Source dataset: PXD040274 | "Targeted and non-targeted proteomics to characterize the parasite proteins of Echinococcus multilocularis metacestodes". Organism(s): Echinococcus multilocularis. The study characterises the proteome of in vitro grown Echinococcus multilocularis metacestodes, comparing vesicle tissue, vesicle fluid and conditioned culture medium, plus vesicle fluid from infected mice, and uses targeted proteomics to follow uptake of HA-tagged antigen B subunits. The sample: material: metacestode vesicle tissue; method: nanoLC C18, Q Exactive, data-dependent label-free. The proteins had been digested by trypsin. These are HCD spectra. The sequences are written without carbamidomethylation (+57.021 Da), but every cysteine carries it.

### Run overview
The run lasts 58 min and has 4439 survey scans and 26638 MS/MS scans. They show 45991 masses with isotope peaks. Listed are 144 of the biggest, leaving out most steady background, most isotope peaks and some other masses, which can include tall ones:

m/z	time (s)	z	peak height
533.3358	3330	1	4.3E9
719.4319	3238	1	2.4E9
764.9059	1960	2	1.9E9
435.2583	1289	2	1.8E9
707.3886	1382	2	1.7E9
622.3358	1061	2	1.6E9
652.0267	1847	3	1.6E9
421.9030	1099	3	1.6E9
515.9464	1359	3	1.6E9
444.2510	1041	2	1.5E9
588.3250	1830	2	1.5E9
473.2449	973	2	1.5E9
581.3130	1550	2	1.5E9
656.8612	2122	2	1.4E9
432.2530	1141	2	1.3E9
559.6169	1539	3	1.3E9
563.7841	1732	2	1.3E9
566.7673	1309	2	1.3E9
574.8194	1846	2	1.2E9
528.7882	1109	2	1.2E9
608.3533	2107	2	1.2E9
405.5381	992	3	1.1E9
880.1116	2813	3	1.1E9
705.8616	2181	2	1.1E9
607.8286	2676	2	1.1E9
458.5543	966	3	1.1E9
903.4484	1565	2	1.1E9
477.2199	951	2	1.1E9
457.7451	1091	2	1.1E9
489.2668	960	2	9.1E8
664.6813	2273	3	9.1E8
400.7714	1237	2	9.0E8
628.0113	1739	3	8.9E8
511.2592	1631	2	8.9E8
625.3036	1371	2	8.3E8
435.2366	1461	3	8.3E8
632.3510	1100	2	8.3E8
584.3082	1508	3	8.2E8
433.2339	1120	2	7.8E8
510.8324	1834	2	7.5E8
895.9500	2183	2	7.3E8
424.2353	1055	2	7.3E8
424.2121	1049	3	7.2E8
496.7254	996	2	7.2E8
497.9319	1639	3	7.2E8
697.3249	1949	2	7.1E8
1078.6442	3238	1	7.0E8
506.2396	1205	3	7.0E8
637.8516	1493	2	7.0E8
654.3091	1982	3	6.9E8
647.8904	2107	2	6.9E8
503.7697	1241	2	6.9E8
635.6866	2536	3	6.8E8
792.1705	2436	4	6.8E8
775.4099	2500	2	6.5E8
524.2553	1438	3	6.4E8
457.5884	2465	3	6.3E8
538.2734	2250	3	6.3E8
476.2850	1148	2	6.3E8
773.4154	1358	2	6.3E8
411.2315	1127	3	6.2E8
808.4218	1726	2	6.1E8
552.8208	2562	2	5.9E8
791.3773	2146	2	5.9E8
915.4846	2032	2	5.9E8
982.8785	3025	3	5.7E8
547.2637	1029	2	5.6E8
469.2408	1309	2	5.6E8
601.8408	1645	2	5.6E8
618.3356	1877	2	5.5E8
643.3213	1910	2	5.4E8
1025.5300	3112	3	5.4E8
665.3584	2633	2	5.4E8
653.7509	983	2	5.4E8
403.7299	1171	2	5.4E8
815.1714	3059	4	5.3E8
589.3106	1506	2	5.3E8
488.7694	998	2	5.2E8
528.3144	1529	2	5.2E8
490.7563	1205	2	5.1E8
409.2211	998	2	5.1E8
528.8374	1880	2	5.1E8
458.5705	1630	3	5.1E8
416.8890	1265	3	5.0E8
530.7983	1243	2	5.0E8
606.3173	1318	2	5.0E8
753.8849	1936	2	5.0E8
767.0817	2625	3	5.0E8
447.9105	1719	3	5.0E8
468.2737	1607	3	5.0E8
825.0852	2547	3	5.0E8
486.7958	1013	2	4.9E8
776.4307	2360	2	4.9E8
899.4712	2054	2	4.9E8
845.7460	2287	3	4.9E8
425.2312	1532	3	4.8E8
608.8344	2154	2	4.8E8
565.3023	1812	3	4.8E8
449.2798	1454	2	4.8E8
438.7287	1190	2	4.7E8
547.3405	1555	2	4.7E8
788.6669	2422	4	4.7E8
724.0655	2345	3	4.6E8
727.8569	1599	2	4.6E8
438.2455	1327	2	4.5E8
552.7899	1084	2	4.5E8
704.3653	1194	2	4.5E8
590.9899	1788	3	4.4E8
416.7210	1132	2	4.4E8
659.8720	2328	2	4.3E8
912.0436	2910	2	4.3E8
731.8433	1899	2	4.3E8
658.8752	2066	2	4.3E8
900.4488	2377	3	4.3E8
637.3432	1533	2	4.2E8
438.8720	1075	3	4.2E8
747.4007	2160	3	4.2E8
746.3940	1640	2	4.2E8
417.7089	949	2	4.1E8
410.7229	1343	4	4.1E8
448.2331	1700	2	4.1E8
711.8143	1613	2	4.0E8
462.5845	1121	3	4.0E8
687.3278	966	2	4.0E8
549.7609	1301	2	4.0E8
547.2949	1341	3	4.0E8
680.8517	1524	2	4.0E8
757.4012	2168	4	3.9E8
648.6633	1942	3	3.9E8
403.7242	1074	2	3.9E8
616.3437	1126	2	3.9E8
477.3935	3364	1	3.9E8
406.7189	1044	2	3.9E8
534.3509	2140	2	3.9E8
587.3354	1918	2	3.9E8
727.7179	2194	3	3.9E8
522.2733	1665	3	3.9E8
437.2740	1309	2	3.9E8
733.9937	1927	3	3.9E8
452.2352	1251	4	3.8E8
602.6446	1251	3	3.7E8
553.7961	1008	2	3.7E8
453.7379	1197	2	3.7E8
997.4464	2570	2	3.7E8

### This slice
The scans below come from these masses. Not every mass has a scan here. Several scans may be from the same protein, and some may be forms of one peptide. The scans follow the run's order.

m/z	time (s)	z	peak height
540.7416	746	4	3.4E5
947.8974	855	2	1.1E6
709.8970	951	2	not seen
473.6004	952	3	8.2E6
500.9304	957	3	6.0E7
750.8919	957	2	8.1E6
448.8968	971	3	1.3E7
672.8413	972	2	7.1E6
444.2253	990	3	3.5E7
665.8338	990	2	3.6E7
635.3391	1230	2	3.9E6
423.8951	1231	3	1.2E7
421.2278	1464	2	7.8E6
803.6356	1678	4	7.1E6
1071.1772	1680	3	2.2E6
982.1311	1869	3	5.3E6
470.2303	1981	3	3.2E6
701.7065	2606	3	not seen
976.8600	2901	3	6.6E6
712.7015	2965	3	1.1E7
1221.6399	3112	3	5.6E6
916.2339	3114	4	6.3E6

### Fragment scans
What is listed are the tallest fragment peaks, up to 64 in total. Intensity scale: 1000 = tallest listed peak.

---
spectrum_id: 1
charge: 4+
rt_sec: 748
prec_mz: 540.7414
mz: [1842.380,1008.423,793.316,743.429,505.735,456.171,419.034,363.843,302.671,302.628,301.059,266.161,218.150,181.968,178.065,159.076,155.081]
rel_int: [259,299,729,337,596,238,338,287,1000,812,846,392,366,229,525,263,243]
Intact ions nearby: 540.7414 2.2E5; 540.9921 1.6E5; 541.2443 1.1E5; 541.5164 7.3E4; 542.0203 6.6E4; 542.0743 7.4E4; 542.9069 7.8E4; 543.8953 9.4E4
Identified fragments: y2 = 218.150 | b2 = 266.161 | b10++ = 505.735 | y7 = 793.316 | y9 = 1008.423
Peptide: HKSQVNGSGDAASQDDESEAK - 0.90
Source protein: Antigen II/3 (elp, Q05768)

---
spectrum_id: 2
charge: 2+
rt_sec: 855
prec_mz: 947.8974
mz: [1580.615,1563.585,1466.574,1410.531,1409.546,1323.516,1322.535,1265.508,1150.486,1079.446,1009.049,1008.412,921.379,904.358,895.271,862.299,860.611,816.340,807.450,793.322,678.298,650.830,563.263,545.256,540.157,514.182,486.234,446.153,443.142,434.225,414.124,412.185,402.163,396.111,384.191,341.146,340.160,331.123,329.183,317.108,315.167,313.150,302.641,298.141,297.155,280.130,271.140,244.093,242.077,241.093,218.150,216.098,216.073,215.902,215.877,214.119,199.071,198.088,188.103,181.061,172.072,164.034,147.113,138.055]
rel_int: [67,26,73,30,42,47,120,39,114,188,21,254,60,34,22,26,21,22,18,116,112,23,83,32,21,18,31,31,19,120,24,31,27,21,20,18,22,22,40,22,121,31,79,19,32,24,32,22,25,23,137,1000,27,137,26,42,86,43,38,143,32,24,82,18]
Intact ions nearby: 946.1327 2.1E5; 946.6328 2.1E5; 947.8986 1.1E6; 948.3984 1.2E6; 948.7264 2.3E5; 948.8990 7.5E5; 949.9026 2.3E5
Relative to scan 1, this peptide measures about 265.16 Da lighter. Shared peaks include that scan's y2, y7 and y9.
Identified fragments: y1 = 147.113 | internal NG = 172.072 | a2 = 188.103 | b2-H2O = 198.088 | b2-NH3 = 199.071 | internal VN = 214.119 | b2 = 216.098 | y2 = 218.150 | internal QD = 244.093 | internal VNG = 271.140 | b3-H2O = 297.155 | b3-NH3 = 298.141 | b3 = 315.167 | internal GSGD = 317.108 | y3-H2O = 329.183 | internal SQD = 331.123 | internal ASQD = 402.163 | b4-NH3 = 412.185 | y4 = 434.225 | internal SQDD = 446.153 | b5 = 486.234 | y5-H2O = 545.256 | y5 = 563.263 | y6 = 678.298 | y7 = 793.322 | b9 = 816.340 | y8-NH3 = 904.358 | y8 = 921.379 | y9 = 1008.412 | y10 = 1079.446 | y11 = 1150.486 | y12 = 1265.508 | y13 = 1322.535 | y15 = 1466.574 | y16-NH3 = 1563.585 | y16 = 1580.615
Peptide: SQVNGSGDAASQDDESEAK - 0.99
Source protein: Antigen II/3 (elp, Q05768)

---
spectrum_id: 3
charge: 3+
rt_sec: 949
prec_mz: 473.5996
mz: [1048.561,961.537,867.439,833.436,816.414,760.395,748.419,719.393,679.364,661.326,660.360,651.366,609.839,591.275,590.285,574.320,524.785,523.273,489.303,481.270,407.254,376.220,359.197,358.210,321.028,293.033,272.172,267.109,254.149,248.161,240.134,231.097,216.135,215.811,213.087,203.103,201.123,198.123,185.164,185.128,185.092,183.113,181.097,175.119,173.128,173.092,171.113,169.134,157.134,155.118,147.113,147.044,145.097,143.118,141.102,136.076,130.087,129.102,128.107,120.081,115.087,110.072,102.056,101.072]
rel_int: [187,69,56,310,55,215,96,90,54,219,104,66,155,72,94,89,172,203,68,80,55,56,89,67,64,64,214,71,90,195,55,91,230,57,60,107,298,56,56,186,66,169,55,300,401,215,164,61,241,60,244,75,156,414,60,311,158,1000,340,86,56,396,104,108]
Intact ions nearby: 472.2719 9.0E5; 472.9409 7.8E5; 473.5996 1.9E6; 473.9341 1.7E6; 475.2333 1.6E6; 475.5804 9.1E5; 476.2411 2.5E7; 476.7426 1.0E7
Identified fragments: imm(Q) = 101.072 | imm(E) = 102.056 | y1-H2O = 129.102 | y1-NH3 = 130.087 | y1 = 147.113 | a2 = 173.128 | b2-H2O = 183.113 | b2 = 201.123 | y2 = 248.161 | b3-H2O = 254.149 | y3-H2O = 358.210 | y3 = 376.220 | y8++ = 481.270 | y4 = 489.303 | y9++ = 524.785 | y10++ = 574.320 | y11++ = 609.839 | y12++ = 660.360 | y6 = 719.393 | y7-NH3 = 816.414 | y7 = 833.436 | y8 = 961.537 | y9 = 1048.561
Peptide: VTAVSKNETLQTK - 0.99
Source protein: Antigen II/3 (elp, Q05768)

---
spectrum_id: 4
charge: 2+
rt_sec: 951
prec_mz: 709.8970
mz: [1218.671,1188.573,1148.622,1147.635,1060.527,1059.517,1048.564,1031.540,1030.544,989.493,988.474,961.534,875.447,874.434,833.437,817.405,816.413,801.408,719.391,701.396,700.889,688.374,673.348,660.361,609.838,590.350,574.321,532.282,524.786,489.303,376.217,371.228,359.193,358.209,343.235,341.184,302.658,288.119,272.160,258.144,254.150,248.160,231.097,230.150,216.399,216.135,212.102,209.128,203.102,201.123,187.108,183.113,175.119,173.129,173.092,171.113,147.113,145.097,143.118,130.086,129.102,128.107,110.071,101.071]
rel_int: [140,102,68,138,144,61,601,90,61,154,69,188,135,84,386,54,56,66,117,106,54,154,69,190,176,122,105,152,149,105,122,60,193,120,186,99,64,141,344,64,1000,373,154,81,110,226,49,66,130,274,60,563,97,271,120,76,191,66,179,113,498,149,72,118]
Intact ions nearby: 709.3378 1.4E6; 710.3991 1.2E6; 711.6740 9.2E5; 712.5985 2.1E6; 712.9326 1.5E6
The same neutral mass as scan 3, at another charge and at about the same time. Recurring here: scan 3's y6, y7, y8, y9, y9++, y10++, y11++ and y12++.
Identified fragments: imm(Q) = 101.071 | y1-H2O = 129.102 | y1-NH3 = 130.086 | internal AV-CO = 143.118 | internal TA-CO = 145.097 | y1 = 147.113 | internal AV = 171.113 | internal TA = 173.092 | a2 = 173.129 | b2-H2O = 183.113 | internal VS = 187.108 | b2 = 201.123 | internal ET-CO = 203.102 | internal SK = 216.135 | y2-H2O = 230.150 | internal ET = 231.097 | y2 = 248.160 | b3-H2O = 254.150 | internal AVS = 258.144 | b3 = 272.160 | a4 = 343.235 | y3-H2O = 358.209 | y3-NH3 = 359.193 | b4 = 371.228 | y3 = 376.217 | y4 = 489.303 | y9++ = 524.786 | y10++ = 574.321 | y5 = 590.350 | y11++ = 609.838 | y12++ = 660.361 | p-H2O++ = 700.889 | y6 = 719.391 | y7-NH3 = 816.413 | y7 = 833.437 | y8 = 961.534 | y9-H2O = 1030.544 | y9-NH3 = 1031.540 | y9 = 1048.564 | y10 = 1147.635 | y11 = 1218.671
Peptide: VTAVSKNETLQTK - 0.99
Source protein: Antigen II/3 (elp, Q05768)

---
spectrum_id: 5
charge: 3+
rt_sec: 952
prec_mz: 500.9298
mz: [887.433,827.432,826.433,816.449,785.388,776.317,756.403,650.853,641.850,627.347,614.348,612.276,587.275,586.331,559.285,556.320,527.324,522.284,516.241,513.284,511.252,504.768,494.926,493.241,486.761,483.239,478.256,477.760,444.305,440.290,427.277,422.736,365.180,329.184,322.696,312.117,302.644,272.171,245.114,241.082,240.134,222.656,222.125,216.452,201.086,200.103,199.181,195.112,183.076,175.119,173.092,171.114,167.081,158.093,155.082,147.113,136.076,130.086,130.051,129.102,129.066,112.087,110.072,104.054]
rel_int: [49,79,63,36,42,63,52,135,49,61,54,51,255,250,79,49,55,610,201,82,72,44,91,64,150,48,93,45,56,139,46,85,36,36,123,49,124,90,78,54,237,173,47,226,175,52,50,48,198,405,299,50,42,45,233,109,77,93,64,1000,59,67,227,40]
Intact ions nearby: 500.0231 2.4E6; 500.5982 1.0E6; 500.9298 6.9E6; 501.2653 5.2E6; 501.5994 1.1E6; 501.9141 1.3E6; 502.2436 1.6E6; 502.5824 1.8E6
Identified fragments: imm(R-NH3) = 112.087 | y1-NH3 = 158.093 | a2 = 173.092 | y1 = 175.119 | b2-H2O = 183.076 | internal AQ = 200.103 | b2 = 201.086 | y3++ = 222.656 | b3-H2O = 312.117 | y5++ = 322.696 | internal AEK = 329.184 | y7++ = 422.736 | y3-NH3 = 427.277 | y3 = 444.305 | y8-H2O++ = 477.760 | y8-NH3++ = 478.256 | y8++ = 486.761 | p-H2O+++ = 494.926 | b5-H2O = 511.252 | y9-H2O++ = 513.284 | y9++ = 522.284 | y4-NH3 = 556.320 | y10++ = 586.331 | y11-H2O++ = 641.850 | y11++ = 650.853 | y6-NH3 = 756.403 | y7-NH3 = 827.432
Peptide: EAEKAQAEAELRR - 0.99
Source protein: Antigen II/3 (elp, Q05768)

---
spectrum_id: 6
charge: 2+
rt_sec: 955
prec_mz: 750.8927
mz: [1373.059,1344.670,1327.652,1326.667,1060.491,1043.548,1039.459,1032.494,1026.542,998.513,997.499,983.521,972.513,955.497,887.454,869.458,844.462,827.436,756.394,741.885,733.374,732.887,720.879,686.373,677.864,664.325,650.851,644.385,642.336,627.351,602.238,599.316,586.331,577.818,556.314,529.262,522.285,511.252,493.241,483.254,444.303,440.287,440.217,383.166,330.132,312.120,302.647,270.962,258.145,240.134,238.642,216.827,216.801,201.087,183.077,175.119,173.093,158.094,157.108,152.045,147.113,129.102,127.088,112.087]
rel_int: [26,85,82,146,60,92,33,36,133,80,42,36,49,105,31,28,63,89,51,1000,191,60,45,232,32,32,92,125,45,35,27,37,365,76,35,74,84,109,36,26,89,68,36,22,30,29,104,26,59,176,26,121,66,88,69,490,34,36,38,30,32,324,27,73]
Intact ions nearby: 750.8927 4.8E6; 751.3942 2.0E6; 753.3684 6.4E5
The same neutral mass as scan 5, at another charge and at about the same time. Recurring here: scan 5's b2, y1, y3, y9++, y10++ and y11++.
Identified fragments: imm(R-NH3) = 112.087 | y1-H2O = 157.108 | y1-NH3 = 158.094 | a2 = 173.093 | y1 = 175.119 | b2-H2O = 183.077 | b2 = 201.087 | internal EK-H2O = 240.134 | internal EK = 258.145 | b3-H2O = 312.120 | b3 = 330.132 | b4-H2O = 440.217 | y3 = 444.303 | b5-H2O = 511.252 | y9++ = 522.285 | b5 = 529.262 | y4-NH3 = 556.314 | y10-NH3++ = 577.818 | y10++ = 586.331 | y5-NH3 = 627.351 | y11-NH3++ = 642.336 | y5 = 644.385 | y11++ = 650.851 | y12-NH3++ = 677.864 | y12++ = 686.373 | p-H2O++ = 741.885 | y6-NH3 = 756.394 | y7-NH3 = 827.436 | y7 = 844.462 | y8-NH3 = 955.497 | y8 = 972.513 | y9-NH3 = 1026.542 | b10-H2O = 1039.459 | y9 = 1043.548 | b12 = 1326.667
Peptide: EAEKAQAEAELRR - 0.99
Source protein: Antigen II/3 (elp, Q05768)

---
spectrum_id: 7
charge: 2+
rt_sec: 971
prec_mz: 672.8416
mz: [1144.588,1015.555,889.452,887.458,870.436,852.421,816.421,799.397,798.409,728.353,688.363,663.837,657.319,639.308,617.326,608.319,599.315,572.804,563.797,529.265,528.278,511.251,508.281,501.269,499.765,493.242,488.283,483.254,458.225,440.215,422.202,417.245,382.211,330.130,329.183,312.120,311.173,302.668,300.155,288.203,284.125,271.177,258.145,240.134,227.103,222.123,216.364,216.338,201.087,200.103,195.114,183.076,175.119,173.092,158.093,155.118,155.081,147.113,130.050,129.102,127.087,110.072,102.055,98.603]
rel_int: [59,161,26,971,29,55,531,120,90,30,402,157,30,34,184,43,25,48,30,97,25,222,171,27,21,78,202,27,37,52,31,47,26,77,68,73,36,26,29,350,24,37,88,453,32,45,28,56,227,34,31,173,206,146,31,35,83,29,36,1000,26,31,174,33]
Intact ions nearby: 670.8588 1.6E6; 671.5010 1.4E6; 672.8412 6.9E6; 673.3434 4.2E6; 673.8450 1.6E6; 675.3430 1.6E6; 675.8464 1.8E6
Relative to scan 5, this peptide measures about 156.10 Da lighter. The peaks in common include scan 5's b2 and y1. Shifted by that mass, divided by the ion's charge: that scan's y3 to 288.203 (y2 here), y10++ to 508.281 (y9++ here), y11++ to 572.804 (y10++ here).
Identified fragments: a1 = 102.055 | y1-NH3 = 158.093 | a2 = 173.092 | y1 = 175.119 | b2-H2O = 183.076 | internal AQ = 200.103 | b2 = 201.087 | internal EK-H2O = 240.134 | internal EK = 258.145 | y2-NH3 = 271.177 | y2 = 288.203 | internal AEK-H2O = 311.173 | b3-H2O = 312.120 | internal AEK = 329.183 | b3 = 330.130 | y3 = 417.245 | b4-H2O = 440.215 | b4 = 458.225 | y4 = 488.283 | y9-NH3++ = 499.765 | a5 = 501.269 | y9++ = 508.281 | b5-H2O = 511.251 | b5 = 529.265 | y10-H2O++ = 563.797 | y10++ = 572.804 | y5-H2O = 599.315 | y11++ = 608.319 | y5 = 617.326 | b6-H2O = 639.308 | b6 = 657.319 | p-H2O++ = 663.837 | y6 = 688.363 | b7 = 728.353 | y7-H2O = 798.409 | y7-NH3 = 799.397 | y7 = 816.421 | y8-NH3 = 870.436 | y8 = 887.458 | y9 = 1015.555 | y10 = 1144.588
Peptide: EAEKAQAEAELR - 0.99
Source protein: Antigen II/3 (elp, Q05768)

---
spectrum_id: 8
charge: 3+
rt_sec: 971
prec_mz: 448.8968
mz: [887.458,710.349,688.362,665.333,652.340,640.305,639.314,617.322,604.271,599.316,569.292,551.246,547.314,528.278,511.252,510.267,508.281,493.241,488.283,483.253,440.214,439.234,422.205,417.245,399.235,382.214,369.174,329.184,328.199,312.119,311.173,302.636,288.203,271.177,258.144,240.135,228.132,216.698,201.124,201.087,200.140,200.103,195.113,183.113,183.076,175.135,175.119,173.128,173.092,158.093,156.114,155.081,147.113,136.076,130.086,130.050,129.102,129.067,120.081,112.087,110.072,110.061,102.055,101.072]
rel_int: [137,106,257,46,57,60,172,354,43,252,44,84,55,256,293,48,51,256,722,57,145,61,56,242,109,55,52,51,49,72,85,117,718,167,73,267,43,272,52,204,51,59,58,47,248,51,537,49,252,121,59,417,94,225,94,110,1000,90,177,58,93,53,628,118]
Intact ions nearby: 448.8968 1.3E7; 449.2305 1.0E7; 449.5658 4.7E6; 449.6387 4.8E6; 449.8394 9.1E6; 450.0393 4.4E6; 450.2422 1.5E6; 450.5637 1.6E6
The same neutral mass as scan 7, in a different charge state and at about the same time. Recurring here: scan 7's y1, y2, y3, y4, y5, y6, y8 and y9++.
Identified fragments: imm(Q) = 101.072 | a1 = 102.055 | imm(R-NH3) = 112.087 | y1-NH3 = 158.093 | a2 = 173.092 | y1 = 175.119 | b2-H2O = 183.076 | internal AQ = 200.103 | internal KA = 200.140 | b2 = 201.087 | internal EK-H2O = 240.135 | internal EK = 258.144 | y2-NH3 = 271.177 | y2 = 288.203 | internal AEK-H2O = 311.173 | b3-H2O = 312.119 | internal KAQ = 328.199 | internal AEK = 329.184 | y3-H2O = 399.235 | y3 = 417.245 | b4-H2O = 440.214 | y4 = 488.283 | y9++ = 508.281 | b5-H2O = 511.252 | y5-H2O = 599.316 | y5 = 617.322 | b6-H2O = 639.314 | y6 = 688.362 | b7-H2O = 710.349 | y8 = 887.458
Peptide: EAEKAQAEAELR - 0.99
Source protein: Antigen II/3 (elp, Q05768)

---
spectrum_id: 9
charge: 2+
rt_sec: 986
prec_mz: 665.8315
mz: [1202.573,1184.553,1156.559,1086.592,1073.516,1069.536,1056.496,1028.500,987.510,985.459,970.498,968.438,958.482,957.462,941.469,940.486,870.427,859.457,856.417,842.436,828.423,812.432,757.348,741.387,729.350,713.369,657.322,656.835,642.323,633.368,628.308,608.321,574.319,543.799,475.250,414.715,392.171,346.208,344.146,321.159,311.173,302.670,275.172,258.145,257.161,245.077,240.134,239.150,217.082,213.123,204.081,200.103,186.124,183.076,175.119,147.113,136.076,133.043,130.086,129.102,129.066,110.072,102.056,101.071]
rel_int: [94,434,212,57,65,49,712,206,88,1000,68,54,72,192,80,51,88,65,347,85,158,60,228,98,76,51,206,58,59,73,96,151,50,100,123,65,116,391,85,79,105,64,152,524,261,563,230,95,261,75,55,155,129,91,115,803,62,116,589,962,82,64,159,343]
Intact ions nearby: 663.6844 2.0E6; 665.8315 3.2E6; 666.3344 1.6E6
Identified fragments: imm(Q) = 101.071 | imm(E) = 102.056 | y1-H2O = 129.102 | y1-NH3 = 130.086 | y1 = 147.113 | internal AQ = 200.103 | a2 = 217.082 | b2 = 245.077 | y2-H2O = 257.161 | y2-NH3 = 258.145 | y2 = 275.172 | b3 = 344.146 | y3 = 346.208 | y4 = 475.250 | y9++ = 543.799 | y5 = 574.319 | y10++ = 608.321 | b5 = 628.308 | p-NH3++ = 657.322 | a6 = 729.350 | b6 = 757.348 | a7 = 828.423 | y7-NH3 = 842.436 | b7 = 856.417 | y7 = 859.457 | a8 = 957.462 | b8-NH3 = 968.438 | y8-NH3 = 970.498 | b8 = 985.459 | a9 = 1028.500 | b9 = 1056.496 | y9 = 1086.592 | a10 = 1156.559 | b10 = 1184.553
Peptide: DEVQREVEAQK - 0.99
Source protein: Antigen II/3 (elp, Q05768)

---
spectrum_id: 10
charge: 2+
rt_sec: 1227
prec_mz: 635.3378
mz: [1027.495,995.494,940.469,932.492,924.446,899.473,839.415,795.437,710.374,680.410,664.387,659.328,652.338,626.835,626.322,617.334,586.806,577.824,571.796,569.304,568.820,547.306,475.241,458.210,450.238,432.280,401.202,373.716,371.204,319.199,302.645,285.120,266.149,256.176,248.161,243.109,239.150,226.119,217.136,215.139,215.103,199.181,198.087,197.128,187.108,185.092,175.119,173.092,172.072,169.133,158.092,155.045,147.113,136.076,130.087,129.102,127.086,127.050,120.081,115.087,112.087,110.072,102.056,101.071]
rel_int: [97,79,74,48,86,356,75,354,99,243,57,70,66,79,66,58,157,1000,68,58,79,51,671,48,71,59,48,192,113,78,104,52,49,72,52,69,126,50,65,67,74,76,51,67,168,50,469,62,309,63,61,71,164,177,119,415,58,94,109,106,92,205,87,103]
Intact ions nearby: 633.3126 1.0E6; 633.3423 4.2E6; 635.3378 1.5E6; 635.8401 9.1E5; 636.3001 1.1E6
Identified fragments: imm(H) = 110.072 | imm(R-NH3) = 112.087 | imm(Y) = 136.076 | y1-NH3 = 158.092 | internal PV-CO = 169.133 | y1 = 175.119 | a2 = 187.108 | internal PV = 197.128 | b2 = 215.103 | internal VR = 256.176 | b3 = 371.204 | y7++ = 450.238 | y3-NH3 = 458.210 | y3 = 475.241 | y9-H2O++ = 568.820 | y9++ = 577.824 | b6 = 680.410 | b7 = 795.437 | y7 = 899.473 | b8 = 932.492
Peptide: DVRPVLDHYR - 0.99
Source protein: Mitochondrial import inner membrane translocase subunit TIM50 (EmuJ_000466000, A0A068XZ13)
Probable co-eluting peptide: GNASTEYDLTAK, charge 2, m/z 635.30; its peaks: y1 = 147.113 | b2 = 172.072 | b3 = 243.109 | y3 = 319.199 | y4 = 432.280 | y5 = 547.306 | y6 = 710.374 | y7 = 839.415 | y9 = 1027.495

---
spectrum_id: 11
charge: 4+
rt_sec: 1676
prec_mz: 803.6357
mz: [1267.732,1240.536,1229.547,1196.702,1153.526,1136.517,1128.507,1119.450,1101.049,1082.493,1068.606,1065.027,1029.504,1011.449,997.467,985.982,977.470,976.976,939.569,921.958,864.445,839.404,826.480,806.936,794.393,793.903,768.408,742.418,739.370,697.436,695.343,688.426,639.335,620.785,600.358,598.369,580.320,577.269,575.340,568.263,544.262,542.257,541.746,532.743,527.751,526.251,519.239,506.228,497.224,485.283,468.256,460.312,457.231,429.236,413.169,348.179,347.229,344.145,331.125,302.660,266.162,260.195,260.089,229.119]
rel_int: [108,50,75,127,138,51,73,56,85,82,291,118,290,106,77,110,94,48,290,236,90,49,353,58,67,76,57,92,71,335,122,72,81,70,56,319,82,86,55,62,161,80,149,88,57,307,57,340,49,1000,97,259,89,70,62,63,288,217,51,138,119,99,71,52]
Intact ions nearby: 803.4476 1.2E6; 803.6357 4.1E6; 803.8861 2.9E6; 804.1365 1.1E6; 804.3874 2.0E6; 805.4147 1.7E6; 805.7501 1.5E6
Identified fragments: internal EV = 229.119 | internal N[+0.9840]GS = 260.089 | b2 = 266.162 | internal SQD = 331.125 | b6++ = 348.179 | y4-NH3 = 468.256 | y4 = 485.283 | b10-H2O++ = 497.224 | b10++ = 506.228 | b11-H2O++ = 532.743 | b11++ = 541.746 | b12-H2O++ = 568.263 | b12++ = 577.269 | b5 = 580.320 | y5 = 598.369 | b13++ = 620.785 | b6 = 695.343 | y6 = 697.436 | y13++ = 742.418 | y14++ = 806.936 | y7 = 826.480 | b8 = 839.404 | y15++ = 864.445 | y16++ = 921.958 | y8 = 939.569 | y17-H2O++ = 976.976 | y17-NH3++ = 977.470 | y17++ = 985.982 | b10 = 1011.449 | y18++ = 1029.504 | y19++ = 1065.027 | y9 = 1068.606 | b11 = 1082.493 | b12-NH3 = 1136.517 | b12 = 1153.526 | y10 = 1196.702 | y11 = 1267.732
Peptide: HKSQVN[+0.9840]GSGDAASQDDESEAKELEVIPNVR via the M+1 peak - 0.90
Source protein: Antigen II/3 (elp, Q05768)

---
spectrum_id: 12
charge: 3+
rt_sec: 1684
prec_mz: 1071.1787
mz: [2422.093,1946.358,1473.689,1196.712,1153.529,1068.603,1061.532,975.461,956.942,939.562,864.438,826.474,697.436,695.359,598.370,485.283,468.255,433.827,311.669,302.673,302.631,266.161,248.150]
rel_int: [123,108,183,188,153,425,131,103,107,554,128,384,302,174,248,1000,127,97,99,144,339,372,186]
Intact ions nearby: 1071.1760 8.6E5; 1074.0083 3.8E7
Identified fragments: b2-H2O = 248.150 | b2 = 266.161 | y4-NH3 = 468.255 | y4 = 485.283 | y5 = 598.370 | b6 = 695.359 | y6 = 697.436 | y7 = 826.474 | y15++ = 864.438 | y8 = 939.562 | y9 = 1068.603 | b12 = 1153.529 | y10 = 1196.712
Peptide: HKSQVN[+0.9840]GSGDAASQDDESEAKELEVIPNVR via the M+1 peak - 0.85
Source protein: Antigen II/3 (elp, Q05768)

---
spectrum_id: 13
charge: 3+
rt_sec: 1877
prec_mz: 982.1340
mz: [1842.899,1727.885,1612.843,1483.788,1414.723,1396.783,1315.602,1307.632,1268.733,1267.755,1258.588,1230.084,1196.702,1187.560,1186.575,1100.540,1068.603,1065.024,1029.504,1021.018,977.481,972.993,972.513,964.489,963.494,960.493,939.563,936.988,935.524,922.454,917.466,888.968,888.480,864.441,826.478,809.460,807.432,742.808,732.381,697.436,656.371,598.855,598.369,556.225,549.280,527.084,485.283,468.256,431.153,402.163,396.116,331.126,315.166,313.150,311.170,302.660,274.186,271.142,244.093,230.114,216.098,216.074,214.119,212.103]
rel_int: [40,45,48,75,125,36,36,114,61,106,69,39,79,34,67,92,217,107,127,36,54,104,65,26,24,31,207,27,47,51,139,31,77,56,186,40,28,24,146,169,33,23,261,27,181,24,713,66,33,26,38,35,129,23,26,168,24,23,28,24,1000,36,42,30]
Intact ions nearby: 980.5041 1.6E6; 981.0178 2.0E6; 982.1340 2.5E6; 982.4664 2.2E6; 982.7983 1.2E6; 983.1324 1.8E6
Against scan 2, the neutral mass is about 1049.60 Da heavier. Recurring here: that scan's b2 and b3. Moved by the same mass: that scan's y1 to 1196.702 (y10 here), y2 to 1267.755 (y11 here), y5 to 1612.843 (y14 here), y6 to 1727.885 (y15 here), y7 to 1842.899 (y16 here).
Identified fragments: internal PN = 212.103 | internal VN = 214.119 | b2 = 216.098 | internal AAS = 230.114 | internal QD = 244.093 | internal VNG = 271.142 | y2 = 274.186 | internal PNV = 311.170 | b3 = 315.166 | internal SQD = 331.126 | internal ASQD = 402.163 | y4-NH3 = 468.256 | y4 = 485.283 | y5 = 598.369 | y10++ = 598.855 | y6 = 697.436 | y7-NH3 = 809.460 | y7 = 826.478 | y15++ = 864.441 | y8 = 939.563 | y17-NH3++ = 977.481 | y18++ = 1029.504 | y19++ = 1065.024 | y9 = 1068.603 | y20++ = 1100.540 | y22++ = 1186.575 | y10 = 1196.702 | y23++ = 1230.084 | y24++ = 1258.588 | y11 = 1267.755 | y25++ = 1315.602 | y12 = 1396.783 | y14 = 1612.843 | y15 = 1727.885 | y16 = 1842.899
Peptide: SQVNGSGDAASQDDESEAKELEVIPNVR - 0.99
Source protein: Antigen II/3 (elp, Q05768)

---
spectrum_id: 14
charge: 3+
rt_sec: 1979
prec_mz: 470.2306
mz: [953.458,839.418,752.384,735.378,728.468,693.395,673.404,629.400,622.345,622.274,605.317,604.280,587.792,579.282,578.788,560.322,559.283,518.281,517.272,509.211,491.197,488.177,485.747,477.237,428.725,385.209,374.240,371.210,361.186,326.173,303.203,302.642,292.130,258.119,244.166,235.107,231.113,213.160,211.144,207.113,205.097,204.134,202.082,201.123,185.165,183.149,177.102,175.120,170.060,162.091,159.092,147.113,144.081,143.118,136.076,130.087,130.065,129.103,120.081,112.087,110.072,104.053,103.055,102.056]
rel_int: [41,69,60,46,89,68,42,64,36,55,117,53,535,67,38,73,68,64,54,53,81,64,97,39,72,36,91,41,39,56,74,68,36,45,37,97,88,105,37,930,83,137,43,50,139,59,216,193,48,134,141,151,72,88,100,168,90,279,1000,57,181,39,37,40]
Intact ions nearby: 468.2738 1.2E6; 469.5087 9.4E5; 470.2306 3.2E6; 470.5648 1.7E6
Identified fragments: imm(R-NH3) = 112.087 | imm(F) = 120.081 | y1 = 175.120 | internal FG-CO = 177.102 | internal NS = 202.082 | internal FG = 205.097 | a2 = 207.113 | b2 = 235.107 | b3 = 292.130 | y6++ = 385.209 | y7++ = 428.725 | y8-NH3++ = 477.237 | y8++ = 485.747 | y4-NH3 = 518.281 | y9++ = 559.283 | y10-H2O++ = 578.788 | y10-NH3++ = 579.282 | y10++ = 587.792 | y5-NH3 = 605.317 | y5 = 622.345 | y6-NH3 = 752.384 | y7-NH3 = 839.418 | y8-NH3 = 953.458
Peptide: SFGFNSFSGFRR - 0.99
Source protein: Mitochondrial import inner membrane translocase subunit TIM50 (EmuJ_000466000, A0A068XZ13)

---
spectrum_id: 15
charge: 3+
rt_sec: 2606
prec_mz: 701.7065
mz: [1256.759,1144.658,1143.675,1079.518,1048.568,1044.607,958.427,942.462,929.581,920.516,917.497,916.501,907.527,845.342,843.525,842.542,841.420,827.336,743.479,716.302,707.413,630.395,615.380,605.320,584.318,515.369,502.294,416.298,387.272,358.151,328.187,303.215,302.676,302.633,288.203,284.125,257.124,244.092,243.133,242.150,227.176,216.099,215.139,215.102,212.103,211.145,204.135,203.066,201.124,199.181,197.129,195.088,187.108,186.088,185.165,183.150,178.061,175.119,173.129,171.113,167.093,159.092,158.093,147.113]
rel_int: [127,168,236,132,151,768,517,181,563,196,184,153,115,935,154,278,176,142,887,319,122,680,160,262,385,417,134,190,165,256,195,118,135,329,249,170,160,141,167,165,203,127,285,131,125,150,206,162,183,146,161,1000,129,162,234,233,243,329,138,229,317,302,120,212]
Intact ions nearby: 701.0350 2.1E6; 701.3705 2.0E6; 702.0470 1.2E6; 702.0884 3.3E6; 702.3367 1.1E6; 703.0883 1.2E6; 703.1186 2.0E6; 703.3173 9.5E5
Identified fragments: y1 = 147.113 | y2-NH3 = 187.108 | y2 = 204.135 | b5 = 584.318 | y7 = 707.413 | y9 = 907.527
Peptide: HSVFLPLASDESITAFAIGK - 0.90
Source protein: Lethal giant larvae (EmuJ_001110700, A0A068YEY8)

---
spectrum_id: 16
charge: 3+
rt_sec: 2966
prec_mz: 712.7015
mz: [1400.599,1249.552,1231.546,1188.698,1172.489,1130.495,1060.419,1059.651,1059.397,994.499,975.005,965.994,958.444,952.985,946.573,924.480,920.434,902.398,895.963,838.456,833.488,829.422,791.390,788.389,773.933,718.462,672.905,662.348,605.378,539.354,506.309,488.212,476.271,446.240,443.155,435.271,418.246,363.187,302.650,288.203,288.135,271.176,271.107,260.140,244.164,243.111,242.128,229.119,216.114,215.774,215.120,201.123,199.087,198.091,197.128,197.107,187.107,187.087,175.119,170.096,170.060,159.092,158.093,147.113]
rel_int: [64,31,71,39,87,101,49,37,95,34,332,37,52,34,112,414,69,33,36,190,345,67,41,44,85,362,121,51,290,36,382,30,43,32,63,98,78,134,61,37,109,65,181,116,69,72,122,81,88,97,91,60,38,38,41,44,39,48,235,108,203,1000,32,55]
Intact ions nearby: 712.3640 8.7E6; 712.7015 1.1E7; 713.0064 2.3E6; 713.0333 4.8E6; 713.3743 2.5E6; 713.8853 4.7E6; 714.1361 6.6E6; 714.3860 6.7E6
Identified fragments: y1-NH3 = 158.093 | imm(W) = 159.092 | y1 = 175.119 | internal ID-CO = 201.123 | internal ID = 229.119 | a2 = 260.140 | y2-NH3 = 271.176 | b2 = 288.135 | y2 = 288.203 | y3-NH3 = 418.246 | y3 = 435.271 | internal ESDR = 488.212 | y4 = 506.309 | y5 = 605.378 | y11++ = 672.905 | y6 = 718.462 | y13++ = 773.933 | y7 = 833.488 | y14++ = 838.456 | y15++ = 895.963 | y16++ = 924.480 | y8 = 946.573 | y17-H2O++ = 965.994 | y17++ = 975.005 | b9-NH3 = 1059.397 | y9 = 1059.651 | b10-NH3 = 1172.489 | y10 = 1188.698 | b12-NH3 = 1400.599
Peptide: WTGDESDRELIDLVAFLR via the M+1 peak - 0.99
Source protein: Mitochondrial import inner membrane translocase subunit TIM50 (EmuJ_000466000, A0A068XZ13)

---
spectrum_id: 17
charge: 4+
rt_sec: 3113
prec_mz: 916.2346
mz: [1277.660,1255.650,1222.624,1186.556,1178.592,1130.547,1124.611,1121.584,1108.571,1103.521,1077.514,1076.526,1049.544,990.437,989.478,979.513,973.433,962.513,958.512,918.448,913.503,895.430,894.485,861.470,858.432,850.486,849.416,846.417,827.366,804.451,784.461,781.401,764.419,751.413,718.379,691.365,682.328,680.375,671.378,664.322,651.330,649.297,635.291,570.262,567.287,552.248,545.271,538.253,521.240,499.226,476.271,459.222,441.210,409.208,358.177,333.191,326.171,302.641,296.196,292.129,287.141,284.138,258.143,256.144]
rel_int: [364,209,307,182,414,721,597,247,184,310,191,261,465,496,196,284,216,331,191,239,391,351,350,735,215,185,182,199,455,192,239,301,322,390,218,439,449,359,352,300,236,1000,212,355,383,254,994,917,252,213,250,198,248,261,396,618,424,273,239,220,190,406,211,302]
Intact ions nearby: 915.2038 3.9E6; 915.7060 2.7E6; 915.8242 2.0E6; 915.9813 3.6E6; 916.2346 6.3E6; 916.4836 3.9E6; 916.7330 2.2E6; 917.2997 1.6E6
Identified fragments: internal LPD = 326.171 | y2 = 333.191 | internal PPY = 358.177 | internal PDPV = 409.208 | internal PPYT = 459.222 | internal PPYY = 521.240 | internal PDPVE = 538.253 | y4 = 545.271 | internal PYYQ = 552.248 | internal PPYYQ = 649.297 | y5-H2O = 664.322 | internal PPYTIV = 671.378 | y5 = 682.328 | b7 = 764.419 | y6 = 781.401 | b8 = 861.470 | y7 = 894.485 | b9 = 958.512 | y9 = 1108.571 | b10 = 1121.584 | y19++ = 1124.611 | y10 = 1222.624
Peptide: LLPDPVEPPYYQPPYTIVLEINDVLVHPDWK via the M+2 peak - 0.90
Source protein: Mitochondrial import inner membrane translocase subunit TIM50 (EmuJ_000466000, A0A068XZ13)

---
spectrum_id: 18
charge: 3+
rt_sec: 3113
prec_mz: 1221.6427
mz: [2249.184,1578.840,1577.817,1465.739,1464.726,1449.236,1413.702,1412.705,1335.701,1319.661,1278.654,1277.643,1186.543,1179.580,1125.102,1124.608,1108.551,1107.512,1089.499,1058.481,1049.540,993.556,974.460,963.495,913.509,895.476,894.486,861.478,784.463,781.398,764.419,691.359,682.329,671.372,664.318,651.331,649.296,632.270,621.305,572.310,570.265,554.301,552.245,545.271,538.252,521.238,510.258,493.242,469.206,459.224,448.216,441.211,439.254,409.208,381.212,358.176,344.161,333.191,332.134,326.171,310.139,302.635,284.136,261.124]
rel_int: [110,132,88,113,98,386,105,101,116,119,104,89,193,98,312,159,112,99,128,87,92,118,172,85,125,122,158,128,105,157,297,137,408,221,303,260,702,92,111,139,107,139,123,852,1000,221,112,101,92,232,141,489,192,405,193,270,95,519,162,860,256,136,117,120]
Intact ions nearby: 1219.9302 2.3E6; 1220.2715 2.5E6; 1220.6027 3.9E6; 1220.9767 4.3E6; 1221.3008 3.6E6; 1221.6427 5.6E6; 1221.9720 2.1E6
Identified fragments: internal PDP = 310.139 | internal LPD = 326.171 | y2 = 333.191 | internal PPY = 358.176 | internal PDPV = 409.208 | b4 = 439.254 | y3 = 448.216 | internal PPYT = 459.224 | internal PPYY = 521.238 | internal PDPVE = 538.252 | y4 = 545.271 | internal PYYQ = 552.245 | internal PPYTI = 572.310 | internal PPYYQ = 649.296 | y5-H2O = 664.318 | internal PPYTIV = 671.372 | y5 = 682.329 | b7 = 764.419 | y6 = 781.398 | b8 = 861.478 | y7 = 894.486 | y8 = 993.556 | y19++ = 1125.102 | y11-NH3 = 1319.661 | b12 = 1412.705 | b12 iso1 = 1413.702 | y24++ = 1449.236 | y12 = 1465.739 | y13 = 1578.840 | y19 = 2249.184
Peptide: LLPDPVEPPYYQPPYTIVLEIN[+0.9840]DVLVHPDWK via the M+2 peak - 0.55; LLPDPVEPPYYQPPYTIVLEINDVLVHPDWK via the M+3 peak - 0.25; LLPDPVEPPYYQ[+0.9840]PPYTIVLEINDVLVHPDWK via the M+2 peak - 0.05
Either deamidation, or the instrument picked a heavier isotope.
Source protein: Mitochondrial import inner membrane translocase subunit TIM50 (EmuJ_000466000, A0A068XZ13)

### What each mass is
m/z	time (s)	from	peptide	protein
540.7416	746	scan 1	HKSQVNGSGDAASQDDESEAK	elp
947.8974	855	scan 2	SQVNGSGDAASQDDESEAK	elp
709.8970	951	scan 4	VTAVSKNETLQTK	elp
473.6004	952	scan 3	VTAVSKNETLQTK	elp
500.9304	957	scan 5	EAEKAQAEAELRR	elp
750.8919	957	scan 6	EAEKAQAEAELRR	elp
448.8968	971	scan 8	EAEKAQAEAELR	elp
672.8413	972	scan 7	EAEKAQAEAELR	elp
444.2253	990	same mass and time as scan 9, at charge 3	DEVQREVEAQK	elp
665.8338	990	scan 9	DEVQREVEAQK	elp
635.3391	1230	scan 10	DVRPVLDHYR	Mitochondrial import inner membrane translocase subunit TIM50 (A0A068XZ13)
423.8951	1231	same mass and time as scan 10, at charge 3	DVRPVLDHYR	Mitochondrial import inner membrane translocase subunit TIM50 (A0A068XZ13)
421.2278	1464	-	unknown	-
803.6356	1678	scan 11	HKSQVN[+0.9840]GSGDAASQDDESEAKELEVIPNVR via the M+1 peak	elp
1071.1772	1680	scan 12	HKSQVN[+0.9840]GSGDAASQDDESEAKELEVIPNVR via the M+1 peak	elp
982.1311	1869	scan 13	SQVNGSGDAASQDDESEAKELEVIPNVR	elp
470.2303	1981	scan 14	SFGFNSFSGFRR	Mitochondrial import inner membrane translocase subunit TIM50 (A0A068XZ13)
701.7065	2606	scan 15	HSVFLPLASDESITAFAIGK	Lethal giant larvae (A0A068YEY8)
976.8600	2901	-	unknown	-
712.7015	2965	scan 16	WTGDESDRELIDLVAFLR via the M+1 peak	Mitochondrial import inner membrane translocase subunit TIM50 (A0A068XZ13)
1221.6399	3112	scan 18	LLPDPVEPPYYQPPYTIVLEIN[+0.9840]DVLVHPDWK via the M+2 peak (uncertain)	Mitochondrial import inner membrane translocase subunit TIM50 (A0A068XZ13)
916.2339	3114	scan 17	LLPDPVEPPYYQPPYTIVLEINDVLVHPDWK via the M+2 peak	Mitochondrial import inner membrane translocase subunit TIM50 (A0A068XZ13)

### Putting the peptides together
- Scans 1, 2, 3, 4, 5, 6, 7, 8, 9, 11, 12 and 13: 8 peptides of Antigen II/3 (elp, Q05768). These scans cover residues 417-427, 434-446, 455-484 and 491-503 of its 559 residues.
- Scans 10, 14, 16, 17 and 18: 4 peptides of Mitochondrial import inner membrane translocase subunit TIM50 (EmuJ_000466000, A0A068XZ13). These scans cover residues 109-139, 243-260, 269-278 and 313-324 of its 324 residues.